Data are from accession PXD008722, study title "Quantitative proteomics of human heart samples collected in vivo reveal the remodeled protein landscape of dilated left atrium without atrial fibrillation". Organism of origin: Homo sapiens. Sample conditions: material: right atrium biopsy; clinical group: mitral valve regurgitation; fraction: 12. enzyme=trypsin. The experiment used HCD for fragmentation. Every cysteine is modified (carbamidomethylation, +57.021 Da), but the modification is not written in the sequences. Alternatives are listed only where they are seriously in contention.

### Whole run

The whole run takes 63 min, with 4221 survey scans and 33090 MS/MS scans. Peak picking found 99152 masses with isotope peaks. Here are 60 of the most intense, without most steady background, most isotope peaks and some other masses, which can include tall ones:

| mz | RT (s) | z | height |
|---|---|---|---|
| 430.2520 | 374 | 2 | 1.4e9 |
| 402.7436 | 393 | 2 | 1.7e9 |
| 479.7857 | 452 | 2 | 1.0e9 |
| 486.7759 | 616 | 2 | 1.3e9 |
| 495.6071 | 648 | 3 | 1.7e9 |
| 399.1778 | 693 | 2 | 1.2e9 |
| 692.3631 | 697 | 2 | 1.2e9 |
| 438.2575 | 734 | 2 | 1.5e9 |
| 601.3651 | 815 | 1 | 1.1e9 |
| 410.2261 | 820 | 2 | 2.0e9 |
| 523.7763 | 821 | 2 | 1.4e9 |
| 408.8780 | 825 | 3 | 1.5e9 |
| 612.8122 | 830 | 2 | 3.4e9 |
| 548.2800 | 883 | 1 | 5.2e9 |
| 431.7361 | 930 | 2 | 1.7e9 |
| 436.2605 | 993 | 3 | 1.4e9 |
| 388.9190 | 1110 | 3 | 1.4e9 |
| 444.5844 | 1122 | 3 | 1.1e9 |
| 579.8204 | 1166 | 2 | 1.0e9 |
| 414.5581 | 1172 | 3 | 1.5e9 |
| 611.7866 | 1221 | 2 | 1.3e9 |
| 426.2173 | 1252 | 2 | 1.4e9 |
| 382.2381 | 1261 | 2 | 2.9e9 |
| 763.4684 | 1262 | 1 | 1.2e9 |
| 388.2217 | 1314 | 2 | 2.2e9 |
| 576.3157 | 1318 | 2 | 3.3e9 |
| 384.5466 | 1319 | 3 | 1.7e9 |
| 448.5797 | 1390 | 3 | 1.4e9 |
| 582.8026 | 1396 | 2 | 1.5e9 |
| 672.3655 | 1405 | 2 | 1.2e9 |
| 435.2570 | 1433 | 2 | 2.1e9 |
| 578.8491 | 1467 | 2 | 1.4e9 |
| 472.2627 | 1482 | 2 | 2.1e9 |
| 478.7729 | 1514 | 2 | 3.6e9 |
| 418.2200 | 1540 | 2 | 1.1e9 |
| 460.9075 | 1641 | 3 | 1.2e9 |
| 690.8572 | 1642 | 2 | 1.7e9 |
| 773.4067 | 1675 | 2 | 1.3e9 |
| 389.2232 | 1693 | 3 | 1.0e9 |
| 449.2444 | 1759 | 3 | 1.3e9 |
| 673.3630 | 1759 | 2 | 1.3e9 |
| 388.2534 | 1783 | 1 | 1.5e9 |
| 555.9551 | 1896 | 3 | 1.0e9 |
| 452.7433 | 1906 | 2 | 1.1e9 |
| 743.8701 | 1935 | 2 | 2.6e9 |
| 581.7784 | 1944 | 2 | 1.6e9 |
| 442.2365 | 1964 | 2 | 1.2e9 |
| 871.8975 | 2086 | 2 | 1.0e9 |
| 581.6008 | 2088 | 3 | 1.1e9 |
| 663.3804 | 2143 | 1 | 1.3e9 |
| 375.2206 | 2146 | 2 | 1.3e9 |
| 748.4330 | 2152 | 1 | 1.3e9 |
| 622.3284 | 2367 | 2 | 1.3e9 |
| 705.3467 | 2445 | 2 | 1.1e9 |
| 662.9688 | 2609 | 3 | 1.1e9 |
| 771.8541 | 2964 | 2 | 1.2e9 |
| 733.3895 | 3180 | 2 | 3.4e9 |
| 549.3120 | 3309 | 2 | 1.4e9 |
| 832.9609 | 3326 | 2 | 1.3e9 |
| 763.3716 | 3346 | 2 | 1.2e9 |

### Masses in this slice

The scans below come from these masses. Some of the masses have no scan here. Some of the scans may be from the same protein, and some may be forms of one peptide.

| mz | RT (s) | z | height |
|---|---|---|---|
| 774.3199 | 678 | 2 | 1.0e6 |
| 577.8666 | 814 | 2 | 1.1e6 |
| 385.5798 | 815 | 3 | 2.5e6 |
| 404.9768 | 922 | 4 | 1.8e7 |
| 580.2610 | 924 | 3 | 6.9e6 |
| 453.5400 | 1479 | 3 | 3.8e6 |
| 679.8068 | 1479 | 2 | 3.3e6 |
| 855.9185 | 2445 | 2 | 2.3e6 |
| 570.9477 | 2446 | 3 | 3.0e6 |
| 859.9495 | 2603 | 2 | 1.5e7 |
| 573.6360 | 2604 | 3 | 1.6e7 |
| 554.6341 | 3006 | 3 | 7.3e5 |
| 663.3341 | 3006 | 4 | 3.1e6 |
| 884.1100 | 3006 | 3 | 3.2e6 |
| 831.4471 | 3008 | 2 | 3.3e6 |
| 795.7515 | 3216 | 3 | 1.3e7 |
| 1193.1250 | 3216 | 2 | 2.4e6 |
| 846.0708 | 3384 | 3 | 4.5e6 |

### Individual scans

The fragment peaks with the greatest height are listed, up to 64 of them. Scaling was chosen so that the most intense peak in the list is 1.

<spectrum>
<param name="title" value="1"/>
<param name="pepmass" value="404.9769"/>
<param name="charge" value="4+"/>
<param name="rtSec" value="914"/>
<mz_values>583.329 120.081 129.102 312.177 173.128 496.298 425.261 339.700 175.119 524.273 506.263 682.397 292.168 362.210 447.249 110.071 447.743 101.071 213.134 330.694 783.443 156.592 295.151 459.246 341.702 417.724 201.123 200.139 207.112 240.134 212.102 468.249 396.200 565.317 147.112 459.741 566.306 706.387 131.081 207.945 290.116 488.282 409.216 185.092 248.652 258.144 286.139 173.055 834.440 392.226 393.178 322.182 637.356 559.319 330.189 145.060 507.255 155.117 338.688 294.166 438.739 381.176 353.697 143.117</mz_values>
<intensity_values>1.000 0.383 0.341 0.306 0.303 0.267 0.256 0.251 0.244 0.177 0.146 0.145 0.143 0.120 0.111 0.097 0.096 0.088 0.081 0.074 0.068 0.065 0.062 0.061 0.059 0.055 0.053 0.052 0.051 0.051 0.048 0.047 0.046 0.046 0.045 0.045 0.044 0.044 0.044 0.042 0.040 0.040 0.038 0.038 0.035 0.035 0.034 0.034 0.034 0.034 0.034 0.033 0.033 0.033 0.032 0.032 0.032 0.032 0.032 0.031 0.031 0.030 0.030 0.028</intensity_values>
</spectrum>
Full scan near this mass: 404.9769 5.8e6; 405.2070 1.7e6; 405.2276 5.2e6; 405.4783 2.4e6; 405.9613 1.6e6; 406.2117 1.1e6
Candidates, best first:
1) AKKGSSFQTVSALHR (firm, 98%)
Fragment annotation: [(101.071, "immonium Q"), (110.071, "immonium H"), (120.081, "immonium F"), (145.060, "int GS"), (156.592, "y2++"), (173.128, "int TV-CO"), (175.119, "y1"), (200.139, "b2"), (201.123, "int TV"), (213.134, "y3++"), (240.134, "int VSA-H2O"), (248.652, "y4++"), (258.144, "int VSA"), (292.168, "y5++"), (294.166, "y2-H2O"), (295.151, "y2-NH3"), (312.177, "y2"), (341.702, "y6++"), (353.697, "b7++"), (392.226, "y7++"), (409.216, "b8-NH3++"), (417.724, "b8++"), (425.261, "y3"), (447.249, "y8-H2O++"), (447.743, "y8-NH3++"), (459.246, "b9-H2O++"), (459.741, "b9-NH3++"), (468.249, "b9++"), (496.298, "y4"), (559.319, "b6"), (565.317, "y5-H2O"), (566.306, "y5-NH3"), (583.329, "y5"), (682.397, "y6"), (706.387, "b7"), (783.443, "y7"), (834.440, "b8")]

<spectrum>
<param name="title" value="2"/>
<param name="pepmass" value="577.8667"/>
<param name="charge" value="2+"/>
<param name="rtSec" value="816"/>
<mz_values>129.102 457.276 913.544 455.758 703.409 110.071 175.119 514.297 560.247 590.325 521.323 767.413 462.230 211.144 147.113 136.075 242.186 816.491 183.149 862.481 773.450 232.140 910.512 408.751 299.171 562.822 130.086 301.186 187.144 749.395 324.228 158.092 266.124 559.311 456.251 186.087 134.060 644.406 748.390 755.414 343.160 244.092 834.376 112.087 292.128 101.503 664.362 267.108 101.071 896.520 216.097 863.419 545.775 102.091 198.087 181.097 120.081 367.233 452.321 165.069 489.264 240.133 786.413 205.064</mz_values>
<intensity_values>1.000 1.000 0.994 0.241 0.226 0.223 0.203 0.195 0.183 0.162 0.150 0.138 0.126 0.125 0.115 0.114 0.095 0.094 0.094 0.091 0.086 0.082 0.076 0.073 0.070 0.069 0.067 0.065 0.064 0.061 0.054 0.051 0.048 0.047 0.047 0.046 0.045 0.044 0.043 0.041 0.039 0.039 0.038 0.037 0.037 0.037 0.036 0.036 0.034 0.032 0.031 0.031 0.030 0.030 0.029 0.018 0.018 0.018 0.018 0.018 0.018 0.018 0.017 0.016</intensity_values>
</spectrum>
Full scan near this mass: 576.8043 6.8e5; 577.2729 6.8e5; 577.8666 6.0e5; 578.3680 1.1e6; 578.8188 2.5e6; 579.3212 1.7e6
Candidates, best first:
1) IKPLLKSAER (firm, 99%)
Fragment annotation: [(112.087, "immonium R-NH3"), (158.092, "y1-NH3"), (175.119, "y1"), (183.149, "int PL-CO"), (211.144, "int PL"), (242.186, "b2"), (324.228, "int PLL"), (408.751, "y7++"), (452.321, "b4"), (457.276, "y8++"), (462.230, "y4"), (521.323, "y9++"), (590.325, "y5"), (703.409, "y6"), (816.491, "y7"), (896.520, "y8-NH3"), (913.544, "y8")]

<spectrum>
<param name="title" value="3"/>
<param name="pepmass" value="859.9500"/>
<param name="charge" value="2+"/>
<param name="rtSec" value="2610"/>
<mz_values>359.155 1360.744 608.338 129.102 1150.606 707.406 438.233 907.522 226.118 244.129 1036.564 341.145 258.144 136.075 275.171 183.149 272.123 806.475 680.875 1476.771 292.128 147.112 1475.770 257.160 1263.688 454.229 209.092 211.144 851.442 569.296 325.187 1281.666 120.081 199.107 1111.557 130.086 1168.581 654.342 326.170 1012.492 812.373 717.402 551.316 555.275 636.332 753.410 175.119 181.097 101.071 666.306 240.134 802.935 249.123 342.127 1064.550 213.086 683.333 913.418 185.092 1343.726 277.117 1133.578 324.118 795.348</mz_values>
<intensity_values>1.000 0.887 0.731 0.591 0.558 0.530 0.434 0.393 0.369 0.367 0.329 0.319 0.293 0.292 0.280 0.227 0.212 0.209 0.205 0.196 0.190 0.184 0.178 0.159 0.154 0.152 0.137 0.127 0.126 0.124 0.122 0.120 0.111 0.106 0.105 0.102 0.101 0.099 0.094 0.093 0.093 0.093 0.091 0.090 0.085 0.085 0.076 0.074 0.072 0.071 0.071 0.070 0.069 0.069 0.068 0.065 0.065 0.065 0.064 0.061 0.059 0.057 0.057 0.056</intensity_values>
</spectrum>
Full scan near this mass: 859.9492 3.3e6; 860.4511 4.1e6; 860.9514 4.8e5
Candidates, best first:
1) N[Deamidated]KDPLNETVVGLYQK (firm, 99%)
Fragment annotation: [(101.071, "immonium Q"), (129.102, "y1-H2O"), (130.086, "y1-NH3"), (136.075, "immonium Y"), (147.112, "y1"), (183.149, "int PL-CO"), (185.092, "int DP-CO"), (211.144, "int PL"), (213.086, "int DP"), (226.118, "b2-H2O"), (244.129, "b2"), (257.160, "y2-H2O"), (258.144, "y2-NH3"), (275.171, "y2"), (292.128, "int YQ"), (325.187, "int PLN"), (326.170, "int DPL"), (341.145, "b3-H2O"), (342.127, "b3-NH3"), (359.155, "b3"), (438.233, "y3"), (454.229, "int PLNE"), (551.316, "y4"), (555.275, "int PLNET"), (569.296, "b5"), (608.338, "y5"), (654.342, "int PLNETV"), (666.306, "b6-NH3"), (680.875, "y12++"), (683.333, "b6"), (707.406, "y6"), (795.348, "b7-NH3"), (806.475, "y7"), (812.373, "b7"), (851.442, "precursor-NH3++"), (907.522, "y8"), (913.418, "b8"), (1012.492, "b9"), (1036.564, "y9"), (1111.557, "b10"), (1133.578, "y10-NH3"), (1150.606, "y10"), (1168.581, "b11"), (1263.688, "y11"), (1281.666, "b12"), (1343.726, "y12-NH3"), (1360.744, "y12"), (1475.770, "y13"), (1476.771, "y13 iso1")]

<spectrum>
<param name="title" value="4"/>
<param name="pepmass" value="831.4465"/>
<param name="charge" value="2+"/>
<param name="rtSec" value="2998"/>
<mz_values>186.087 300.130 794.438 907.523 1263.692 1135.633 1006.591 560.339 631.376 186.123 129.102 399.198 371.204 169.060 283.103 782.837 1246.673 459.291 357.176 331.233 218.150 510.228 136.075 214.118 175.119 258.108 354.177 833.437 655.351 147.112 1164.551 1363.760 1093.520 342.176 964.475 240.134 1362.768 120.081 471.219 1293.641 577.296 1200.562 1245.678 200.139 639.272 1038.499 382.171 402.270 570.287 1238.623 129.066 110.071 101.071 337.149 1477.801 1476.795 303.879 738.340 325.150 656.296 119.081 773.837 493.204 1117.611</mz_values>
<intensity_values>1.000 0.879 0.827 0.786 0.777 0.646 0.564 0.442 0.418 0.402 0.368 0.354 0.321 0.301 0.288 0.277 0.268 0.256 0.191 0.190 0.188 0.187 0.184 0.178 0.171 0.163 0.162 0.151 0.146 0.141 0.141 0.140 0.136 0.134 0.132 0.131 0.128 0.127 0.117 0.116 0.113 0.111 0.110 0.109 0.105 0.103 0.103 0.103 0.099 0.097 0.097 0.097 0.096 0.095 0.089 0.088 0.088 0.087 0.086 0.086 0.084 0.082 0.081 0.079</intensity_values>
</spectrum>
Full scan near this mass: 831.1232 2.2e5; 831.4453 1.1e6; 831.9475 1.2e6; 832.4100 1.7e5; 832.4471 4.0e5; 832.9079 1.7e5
Candidates, best first:
1) GQNVQQ[Deamidated]VIYATGALAK (firm, 98%)
Fragment annotation: [(101.071, "immonium Q"), (129.066, "int GA"), (129.102, "y1-H2O"), (136.075, "immonium Y"), (147.112, "y1"), (169.060, "b2-NH3"), (186.087, "b2"), (186.123, "int NV-CO"), (200.139, "y2-H2O"), (214.118, "int NV"), (218.150, "y2"), (258.108, "int QQ[Deamidated]"), (283.103, "b3-NH3"), (300.130, "b3"), (331.233, "y3"), (342.176, "int QNV"), (357.176, "int VQQ[Deamidated]"), (371.204, "a4"), (382.171, "b4-NH3"), (399.198, "b4"), (402.270, "y4"), (459.291, "y5"), (471.219, "int NVQQ[Deamidated]"), (510.228, "b5-NH3"), (560.339, "y6"), (631.376, "y7"), (639.272, "b6-NH3"), (656.296, "b6"), (738.340, "b7-NH3"), (794.438, "y8"), (907.523, "y9"), (1006.591, "y10"), (1135.633, "y11"), (1245.678, "y12-H2O"), (1246.673, "y12-NH3"), (1263.692, "y12"), (1362.768, "y13"), (1363.760, "y13 iso1"), (1476.795, "y14"), (1477.801, "y14 iso1")]

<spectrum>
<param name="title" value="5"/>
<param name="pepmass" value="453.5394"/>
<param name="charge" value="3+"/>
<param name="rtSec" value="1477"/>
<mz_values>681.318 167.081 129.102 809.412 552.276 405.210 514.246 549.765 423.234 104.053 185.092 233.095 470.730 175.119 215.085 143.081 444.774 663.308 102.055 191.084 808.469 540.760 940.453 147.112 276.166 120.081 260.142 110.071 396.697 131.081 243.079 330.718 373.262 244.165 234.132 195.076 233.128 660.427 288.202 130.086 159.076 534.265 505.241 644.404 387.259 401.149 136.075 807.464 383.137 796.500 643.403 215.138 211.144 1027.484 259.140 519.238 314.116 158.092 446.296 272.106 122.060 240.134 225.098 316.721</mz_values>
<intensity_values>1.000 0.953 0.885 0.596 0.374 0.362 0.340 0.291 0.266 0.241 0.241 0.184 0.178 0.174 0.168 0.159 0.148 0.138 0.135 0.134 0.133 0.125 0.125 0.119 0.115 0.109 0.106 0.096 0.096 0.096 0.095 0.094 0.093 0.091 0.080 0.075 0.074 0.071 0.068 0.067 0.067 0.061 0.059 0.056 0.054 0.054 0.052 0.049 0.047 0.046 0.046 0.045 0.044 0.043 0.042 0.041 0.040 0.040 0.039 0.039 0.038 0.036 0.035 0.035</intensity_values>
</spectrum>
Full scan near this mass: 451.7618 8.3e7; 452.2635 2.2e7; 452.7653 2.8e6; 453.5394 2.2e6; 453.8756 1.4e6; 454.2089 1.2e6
Candidates, best first:
1) EMASMKEEFTR (firm, 99%)
Fragment annotation: [(102.055, "a1"), (104.053, "immonium M"), (120.081, "immonium F"), (131.081, "int AS-CO"), (158.092, "y1-NH3"), (159.076, "int AS"), (175.119, "y1"), (233.095, "a2"), (243.079, "b2-H2O"), (259.140, "y2-NH3"), (260.142, "int MK"), (276.166, "y2"), (314.116, "b3-H2O"), (396.697, "y6-NH3++"), (401.149, "b4-H2O"), (405.210, "y6++"), (423.234, "y3"), (470.730, "y7++"), (505.241, "y8-H2O++"), (514.246, "y8++"), (534.265, "y4-H2O"), (540.760, "y9-H2O++"), (549.765, "y9++"), (552.276, "y4"), (663.308, "y5-H2O"), (681.318, "y5"), (809.412, "y6"), (940.453, "y7"), (1027.484, "y8")]

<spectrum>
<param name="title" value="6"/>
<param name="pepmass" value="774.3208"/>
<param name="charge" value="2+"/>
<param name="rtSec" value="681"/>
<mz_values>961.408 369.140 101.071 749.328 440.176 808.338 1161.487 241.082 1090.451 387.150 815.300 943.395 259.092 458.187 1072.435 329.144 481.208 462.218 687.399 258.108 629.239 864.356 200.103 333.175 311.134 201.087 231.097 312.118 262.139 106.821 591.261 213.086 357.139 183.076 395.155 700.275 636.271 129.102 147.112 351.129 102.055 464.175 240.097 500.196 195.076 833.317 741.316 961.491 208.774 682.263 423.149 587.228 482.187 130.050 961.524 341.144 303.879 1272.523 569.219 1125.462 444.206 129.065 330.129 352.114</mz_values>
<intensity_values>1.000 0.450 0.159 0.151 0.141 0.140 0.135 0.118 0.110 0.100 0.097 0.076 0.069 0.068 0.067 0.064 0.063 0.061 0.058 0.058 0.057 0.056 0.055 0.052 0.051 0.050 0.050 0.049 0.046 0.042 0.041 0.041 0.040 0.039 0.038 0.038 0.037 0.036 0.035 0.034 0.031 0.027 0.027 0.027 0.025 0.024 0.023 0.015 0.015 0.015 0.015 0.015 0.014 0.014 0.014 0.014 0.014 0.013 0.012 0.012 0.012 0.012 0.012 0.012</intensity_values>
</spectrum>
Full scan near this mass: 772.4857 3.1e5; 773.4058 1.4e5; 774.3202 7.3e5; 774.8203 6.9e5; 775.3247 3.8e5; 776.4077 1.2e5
Candidates, best first:
1) EEQAEPDGTEEADK (firm, 99%)
Fragment annotation: [(101.071, "immonium Q"), (102.055, "a1"), (129.102, "y1-H2O"), (147.112, "y1"), (183.076, "int AE-H2O"), (200.103, "int QA"), (201.087, "int AE"), (213.086, "int PD"), (231.097, "a2"), (240.097, "int EQ-H2O"), (241.082, "b2-H2O"), (258.108, "int EQ"), (259.092, "b2"), (262.139, "y2"), (311.134, "int EQA-H2O"), (312.118, "int EEA-H2O"), (329.144, "int EQA"), (330.129, "int EEA"), (333.175, "y3"), (369.140, "b3-H2O"), (387.150, "b3"), (440.176, "b4-H2O"), (444.206, "y4-H2O"), (458.187, "b4"), (462.218, "y4"), (481.208, "y9++"), (500.196, "int PDGTE"), (569.219, "b5-H2O"), (587.228, "b5"), (591.261, "y5"), (629.239, "int PDGTEE"), (636.271, "y12-H2O++"), (749.328, "y7"), (864.356, "y8"), (943.395, "y9-H2O"), (961.408, "y9"), (1072.435, "y10-H2O"), (1090.451, "y10"), (1161.487, "y11"), (1272.523, "y12-NH3")]

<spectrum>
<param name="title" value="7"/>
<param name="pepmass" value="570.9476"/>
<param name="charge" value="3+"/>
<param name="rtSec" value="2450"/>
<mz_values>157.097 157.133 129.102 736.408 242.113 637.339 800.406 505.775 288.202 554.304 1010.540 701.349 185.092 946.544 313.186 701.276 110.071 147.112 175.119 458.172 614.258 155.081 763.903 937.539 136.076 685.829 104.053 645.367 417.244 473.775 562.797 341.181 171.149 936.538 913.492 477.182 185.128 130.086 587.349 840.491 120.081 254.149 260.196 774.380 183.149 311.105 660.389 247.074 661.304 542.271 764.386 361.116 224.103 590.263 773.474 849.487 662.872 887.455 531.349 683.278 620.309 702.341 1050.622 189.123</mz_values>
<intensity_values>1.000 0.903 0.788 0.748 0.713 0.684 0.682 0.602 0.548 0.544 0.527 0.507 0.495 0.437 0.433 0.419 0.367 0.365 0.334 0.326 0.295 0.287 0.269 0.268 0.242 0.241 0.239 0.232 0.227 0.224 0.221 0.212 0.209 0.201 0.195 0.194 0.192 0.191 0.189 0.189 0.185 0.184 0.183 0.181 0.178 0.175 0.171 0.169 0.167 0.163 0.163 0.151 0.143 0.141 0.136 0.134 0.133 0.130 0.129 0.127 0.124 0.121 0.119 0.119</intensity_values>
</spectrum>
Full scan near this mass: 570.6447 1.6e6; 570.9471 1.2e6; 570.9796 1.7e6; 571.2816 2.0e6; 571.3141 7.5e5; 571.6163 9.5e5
Candidates, best first:
1) SPGVMDNPLVM[Oxidation]HQ[Deamidated]LR (firm, 99%)
Fragment annotation: [(104.053, "immonium M"), (110.071, "immonium H"), (155.081, "int PG"), (157.097, "a2"), (175.119, "y1"), (185.092, "b2"), (224.103, "b3-H2O"), (242.113, "b3"), (247.074, "int MD"), (254.149, "int PGV"), (288.202, "y2"), (313.186, "a4"), (341.181, "b4"), (361.116, "int MDN"), (417.244, "y3"), (458.172, "int MDNP"), (473.775, "y8-CH4SO++"), (505.775, "y8++"), (554.304, "y4"), (562.797, "y9++"), (614.258, "int PGVMDN"), (620.309, "y10++"), (637.339, "y5-CH4SO"), (683.278, "b7-H2O"), (685.829, "y11++"), (736.408, "y6-CH4SO"), (800.406, "y6"), (849.487, "y7-CH4SO"), (913.492, "y7"), (946.544, "y8-CH4SO"), (1010.540, "y8")]

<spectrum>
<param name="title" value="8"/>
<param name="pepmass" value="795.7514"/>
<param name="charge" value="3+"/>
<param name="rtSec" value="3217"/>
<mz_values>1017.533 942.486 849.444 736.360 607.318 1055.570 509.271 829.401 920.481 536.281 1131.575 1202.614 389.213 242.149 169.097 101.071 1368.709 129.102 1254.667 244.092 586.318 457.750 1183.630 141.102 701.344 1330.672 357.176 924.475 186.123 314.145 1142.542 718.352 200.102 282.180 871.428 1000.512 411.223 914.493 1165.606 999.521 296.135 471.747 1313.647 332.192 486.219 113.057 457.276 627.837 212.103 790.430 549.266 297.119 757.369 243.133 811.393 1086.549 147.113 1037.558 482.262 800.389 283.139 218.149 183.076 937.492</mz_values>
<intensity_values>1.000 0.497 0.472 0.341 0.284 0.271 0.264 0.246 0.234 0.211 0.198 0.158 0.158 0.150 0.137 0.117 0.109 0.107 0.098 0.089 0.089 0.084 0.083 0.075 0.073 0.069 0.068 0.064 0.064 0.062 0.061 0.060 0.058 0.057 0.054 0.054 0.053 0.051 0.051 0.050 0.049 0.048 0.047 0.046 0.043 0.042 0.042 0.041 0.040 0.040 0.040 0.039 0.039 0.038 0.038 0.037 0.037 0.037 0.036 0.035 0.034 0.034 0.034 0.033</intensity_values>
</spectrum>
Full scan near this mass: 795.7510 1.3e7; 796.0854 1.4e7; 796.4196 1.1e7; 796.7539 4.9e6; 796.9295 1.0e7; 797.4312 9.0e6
Candidates, best first:
1) GKGTLEDQIIQANPALEAFGNAK (firm, 99%)
Fragment annotation: [(101.071, "immonium Q"), (129.102, "y1-H2O"), (147.113, "y1"), (169.097, "b2-NH3"), (186.123, "b2"), (200.102, "int QA"), (212.103, "int NP"), (218.149, "y2"), (242.149, "int QI"), (243.133, "int LE"), (244.092, "int DQ"), (282.180, "int PAL"), (283.139, "int ANP"), (314.145, "int QAN"), (332.192, "y3"), (357.176, "int DQI"), (389.213, "y4"), (411.223, "int PALE"), (457.276, "b5"), (471.747, "b9++"), (482.262, "int PALEA"), (486.219, "int LEDQ"), (509.271, "y10++"), (536.281, "y5"), (586.318, "b6"), (607.318, "y6"), (627.837, "b12++"), (701.344, "b7"), (718.352, "y7-H2O"), (736.360, "y7"), (811.393, "b8-H2O"), (829.401, "b8"), (849.444, "y8"), (914.493, "a9"), (920.481, "y9"), (924.475, "b9-H2O"), (942.486, "b9"), (999.521, "y10-H2O"), (1000.512, "y10-NH3"), (1017.533, "y10"), (1037.558, "b10-H2O"), (1055.570, "b10"), (1131.575, "y11"), (1183.630, "b11"), (1202.614, "y12"), (1254.667, "b12"), (1313.647, "y13-NH3"), (1330.672, "y13"), (1368.709, "b13")]

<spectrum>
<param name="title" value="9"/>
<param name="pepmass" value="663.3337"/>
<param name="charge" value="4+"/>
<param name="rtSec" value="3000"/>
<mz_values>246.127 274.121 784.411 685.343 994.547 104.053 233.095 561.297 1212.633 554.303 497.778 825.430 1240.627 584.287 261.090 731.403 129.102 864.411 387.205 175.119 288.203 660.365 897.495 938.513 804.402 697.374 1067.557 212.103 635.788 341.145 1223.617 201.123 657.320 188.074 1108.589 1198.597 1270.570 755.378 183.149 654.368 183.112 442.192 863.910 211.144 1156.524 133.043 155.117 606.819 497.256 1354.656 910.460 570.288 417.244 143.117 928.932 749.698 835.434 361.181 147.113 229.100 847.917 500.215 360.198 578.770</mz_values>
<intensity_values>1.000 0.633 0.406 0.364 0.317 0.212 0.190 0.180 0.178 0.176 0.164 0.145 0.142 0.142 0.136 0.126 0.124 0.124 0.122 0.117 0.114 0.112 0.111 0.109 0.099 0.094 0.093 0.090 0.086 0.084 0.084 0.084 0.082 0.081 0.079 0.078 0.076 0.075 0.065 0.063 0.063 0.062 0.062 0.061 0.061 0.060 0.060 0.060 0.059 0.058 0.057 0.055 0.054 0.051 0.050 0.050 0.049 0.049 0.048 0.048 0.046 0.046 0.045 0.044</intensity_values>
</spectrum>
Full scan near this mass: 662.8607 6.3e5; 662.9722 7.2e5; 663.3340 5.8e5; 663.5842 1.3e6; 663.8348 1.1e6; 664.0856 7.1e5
Relative to scan 7, this peptide measures about 939.48 Da heavier. Recurring here: scan 7's y1, y2, y3 and y4.
Candidates, best first:
1) CIIPNETKSPGVMDNPLVMHQ[Deamidated]LR (firm, 99%)
Fragment annotation: [(104.053, "immonium M"), (133.043, "a1"), (175.119, "y1"), (183.149, "int IP-CO"), (211.144, "int IP"), (212.103, "int PN"), (246.127, "a2"), (274.121, "b2"), (288.203, "y2"), (341.145, "int PNE"), (387.205, "b3"), (417.244, "y3"), (442.192, "int PNET"), (497.778, "y8++"), (500.215, "int PGVMD"), (554.303, "y4"), (570.288, "int PNETK"), (657.320, "int PNETKS"), (685.343, "y5"), (755.378, "y20+++"), (784.411, "y6"), (804.402, "y14++"), (847.917, "y15++"), (897.495, "y7"), (994.547, "y8"), (1108.589, "y9"), (1223.617, "y10"), (1354.656, "y11")]

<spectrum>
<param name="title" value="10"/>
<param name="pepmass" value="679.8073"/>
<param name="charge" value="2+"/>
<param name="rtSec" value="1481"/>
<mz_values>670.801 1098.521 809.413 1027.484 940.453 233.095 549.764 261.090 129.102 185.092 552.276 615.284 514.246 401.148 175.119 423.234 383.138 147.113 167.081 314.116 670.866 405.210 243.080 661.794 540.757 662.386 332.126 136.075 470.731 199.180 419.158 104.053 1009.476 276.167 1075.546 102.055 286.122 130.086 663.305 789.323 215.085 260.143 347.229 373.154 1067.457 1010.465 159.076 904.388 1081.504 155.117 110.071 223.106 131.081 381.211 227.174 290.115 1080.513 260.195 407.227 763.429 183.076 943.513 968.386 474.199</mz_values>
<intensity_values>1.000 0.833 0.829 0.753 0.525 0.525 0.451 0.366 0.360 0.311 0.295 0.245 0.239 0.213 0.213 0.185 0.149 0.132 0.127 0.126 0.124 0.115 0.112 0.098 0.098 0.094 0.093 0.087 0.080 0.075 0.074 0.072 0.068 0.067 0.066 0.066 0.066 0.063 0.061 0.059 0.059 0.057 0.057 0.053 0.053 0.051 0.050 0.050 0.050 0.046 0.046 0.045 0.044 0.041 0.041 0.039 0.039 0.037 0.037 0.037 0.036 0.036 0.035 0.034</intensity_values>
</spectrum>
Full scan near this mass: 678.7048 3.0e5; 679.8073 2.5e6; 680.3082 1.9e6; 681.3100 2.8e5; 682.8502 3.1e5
Same neutral mass as scan 5, at another charge and at about the same time. Recurring here: scan 5's y4, y6, y6++, y7, y7++, y8, y8++ and y9++.
Candidates, best first:
1) EMASMKEEFTR (firm, 99%)
Fragment annotation: [(102.055, "a1"), (104.053, "immonium M"), (131.081, "int AS-CO"), (159.076, "int AS"), (175.119, "y1"), (233.095, "a2"), (243.080, "b2-H2O"), (260.143, "int MK"), (261.090, "b2"), (276.167, "y2"), (290.115, "int MAS"), (314.116, "b3-H2O"), (332.126, "b3"), (401.148, "b4-H2O"), (405.210, "y6++"), (419.158, "b4"), (423.234, "y3"), (470.731, "y7++"), (514.246, "y8++"), (540.757, "y9-H2O++"), (549.764, "y9++"), (552.276, "y4"), (615.284, "y10++"), (663.305, "y5-H2O"), (670.801, "precursor-H2O++"), (789.323, "b7-H2O"), (809.413, "y6"), (940.453, "y7"), (1009.476, "y8-H2O"), (1010.465, "y8-NH3"), (1027.484, "y8"), (1080.513, "y9-H2O"), (1081.504, "y9-NH3"), (1098.521, "y9")]

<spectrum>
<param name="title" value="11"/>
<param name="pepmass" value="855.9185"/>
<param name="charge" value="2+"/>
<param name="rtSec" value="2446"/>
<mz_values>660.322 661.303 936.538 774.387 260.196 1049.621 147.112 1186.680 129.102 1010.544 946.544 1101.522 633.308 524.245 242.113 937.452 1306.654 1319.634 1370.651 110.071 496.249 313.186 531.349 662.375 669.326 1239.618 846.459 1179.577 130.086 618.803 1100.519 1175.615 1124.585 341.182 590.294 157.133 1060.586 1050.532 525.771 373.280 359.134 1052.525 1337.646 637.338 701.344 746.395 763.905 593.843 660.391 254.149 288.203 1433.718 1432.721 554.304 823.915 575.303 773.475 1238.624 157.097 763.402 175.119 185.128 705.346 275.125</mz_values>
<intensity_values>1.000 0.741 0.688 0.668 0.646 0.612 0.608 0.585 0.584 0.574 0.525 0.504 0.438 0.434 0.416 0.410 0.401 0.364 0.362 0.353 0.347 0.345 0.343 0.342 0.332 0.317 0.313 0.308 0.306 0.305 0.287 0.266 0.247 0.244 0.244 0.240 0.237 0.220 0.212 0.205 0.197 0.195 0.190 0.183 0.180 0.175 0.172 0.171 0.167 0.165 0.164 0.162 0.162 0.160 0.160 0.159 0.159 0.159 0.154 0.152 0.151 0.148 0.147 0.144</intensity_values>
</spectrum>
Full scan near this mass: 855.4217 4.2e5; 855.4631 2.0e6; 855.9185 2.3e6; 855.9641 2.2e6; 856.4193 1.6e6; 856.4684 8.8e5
The same neutral mass as scan 7, at another charge and at about the same time. Shared peaks include scan 7's b3, b4, y1, y2, y4 and y8.
Candidates, best first:
1) SPGVMDNPLVM[Oxidation]HQ[Deamidated]LR (firm, 98%)
Fragment annotation: [(110.071, "immonium H"), (157.097, "a2"), (175.119, "y1"), (242.113, "b3"), (288.203, "y2"), (313.186, "a4"), (341.182, "b4"), (554.304, "y4"), (637.338, "y5-CH4SO"), (701.344, "y5"), (823.915, "precursor-CH4SO++"), (946.544, "y8-CH4SO"), (1010.544, "y8"), (1060.586, "y9-CH4SO"), (1124.585, "y9"), (1175.615, "y10-CH4SO"), (1239.618, "y10"), (1306.654, "y11-CH4SO"), (1370.651, "y11")]

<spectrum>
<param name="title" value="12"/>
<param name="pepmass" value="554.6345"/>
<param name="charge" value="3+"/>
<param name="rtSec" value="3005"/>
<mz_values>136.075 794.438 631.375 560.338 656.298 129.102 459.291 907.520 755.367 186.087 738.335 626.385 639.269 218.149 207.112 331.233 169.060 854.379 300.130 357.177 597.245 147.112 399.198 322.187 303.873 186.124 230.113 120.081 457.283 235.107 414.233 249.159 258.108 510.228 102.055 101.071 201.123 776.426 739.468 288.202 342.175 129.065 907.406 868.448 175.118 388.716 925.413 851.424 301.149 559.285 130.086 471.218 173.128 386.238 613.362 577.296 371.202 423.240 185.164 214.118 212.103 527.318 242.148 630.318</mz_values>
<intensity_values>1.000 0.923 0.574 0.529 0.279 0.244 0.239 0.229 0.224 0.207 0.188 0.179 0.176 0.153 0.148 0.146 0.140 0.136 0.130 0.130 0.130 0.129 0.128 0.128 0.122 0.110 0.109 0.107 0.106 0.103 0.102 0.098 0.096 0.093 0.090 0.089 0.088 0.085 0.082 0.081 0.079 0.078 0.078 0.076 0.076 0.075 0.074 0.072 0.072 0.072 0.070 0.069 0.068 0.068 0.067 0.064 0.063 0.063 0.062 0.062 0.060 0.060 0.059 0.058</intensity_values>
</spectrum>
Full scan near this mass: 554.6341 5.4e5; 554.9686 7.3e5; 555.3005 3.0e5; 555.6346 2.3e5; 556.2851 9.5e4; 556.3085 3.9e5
The same neutral mass as scan 4, in a different charge state and at about the same time. A modification may sit on another residue here, which would move the fragments between the two sites. Shared peaks include scan 4's y1, y2, y3, y5, y6, y7, y8 and y9.
Candidates, best first:
1) GQNVQ[Deamidated]QVIYATGALAK (fair, 65%)
2) GQNVQQ[Deamidated]VIYATGALAK (speculative, 30%)
Fragment annotation, assuming the first: [(101.071, "immonium Q"), (129.065, "int GA"), (129.102, "y1-H2O"), (130.086, "y1-NH3"), (136.075, "immonium Y"), (147.112, "y1"), (169.060, "b2-NH3"), (186.087, "b2"), (186.124, "int NV-CO"), (201.123, "y2-NH3"), (207.112, "int YA-CO"), (212.103, "int ATG-H2O"), (214.118, "int NV"), (218.149, "y2"), (230.113, "int ATG"), (235.107, "int YA"), (242.148, "int GAL"), (258.108, "int Q[Deamidated]Q"), (300.130, "b3"), (301.149, "int ATGA"), (331.233, "y3"), (342.175, "int QNV"), (357.177, "int VQ[Deamidated]Q"), (371.202, "a4"), (388.716, "y8-H2O++"), (399.198, "b4"), (459.291, "y5"), (471.218, "int QNVQ[Deamidated]"), (510.228, "b5-H2O"), (560.338, "y6"), (613.362, "y7-H2O"), (631.375, "y7"), (639.269, "b6-NH3"), (656.298, "b6"), (738.335, "b7-NH3"), (755.367, "b7"), (776.426, "y8-H2O"), (794.438, "y8"), (851.424, "b8-NH3"), (868.448, "b8"), (907.520, "y9")]

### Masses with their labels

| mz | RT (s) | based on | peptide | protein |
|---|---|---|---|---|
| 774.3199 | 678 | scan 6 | EEQAEPDGTEEADK | MYH7 |
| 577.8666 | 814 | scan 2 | IKPLLKSAER | MYH7 |
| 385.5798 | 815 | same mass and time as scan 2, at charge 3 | IKPLLKSAER | MYH7 |
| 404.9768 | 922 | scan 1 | AKKGSSFQTVSALHR | MYH7 |
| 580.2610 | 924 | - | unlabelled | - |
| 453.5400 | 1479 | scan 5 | EMASMKEEFTR | MYH7 |
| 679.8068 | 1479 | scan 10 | EMASMKEEFTR | MYH7 |
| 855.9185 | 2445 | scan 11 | SPGVMDNPLVM[Oxidation]HQ[Deamidated]LR | MYH7 |
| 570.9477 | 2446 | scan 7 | SPGVMDNPLVM[Oxidation]HQ[Deamidated]LR | MYH7 |
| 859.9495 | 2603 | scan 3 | N[Deamidated]KDPLNETVVGLYQK | MYH7 (or a close relative) |
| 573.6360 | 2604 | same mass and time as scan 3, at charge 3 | N[Deamidated]KDPLNETVVGLYQK | MYH7 (or a close relative) |
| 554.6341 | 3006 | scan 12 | GQNVQ[Deamidated]QVIYATGALAK (site uncertain) | MYH7 |
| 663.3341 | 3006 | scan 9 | CIIPNETKSPGVMDNPLVMHQ[Deamidated]LR | MYH7 |
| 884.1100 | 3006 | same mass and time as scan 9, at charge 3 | CIIPNETKSPGVMDNPLVMHQ[Deamidated]LR | MYH7 |
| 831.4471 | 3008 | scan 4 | GQNVQQ[Deamidated]VIYATGALAK | MYH7 |
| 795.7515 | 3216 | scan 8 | GKGTLEDQIIQANPALEAFGNAK | MYH7 |
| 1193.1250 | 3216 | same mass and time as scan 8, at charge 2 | GKGTLEDQIIQANPALEAFGNAK | MYH7 |
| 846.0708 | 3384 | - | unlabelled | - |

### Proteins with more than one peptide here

- Scans 1, 2, 3, 4, 5, 6, 7, 8, 9, 10, 11 and 12: 9 peptides of Myosin-7 (MYH7, P12883). These scans cover residues 212-234, 370-383, 414-429, 597-611, 638-652, 672-694, 836-845 and 848-858 of its 1935 residues. 1 of the peptides could also come from a close relative.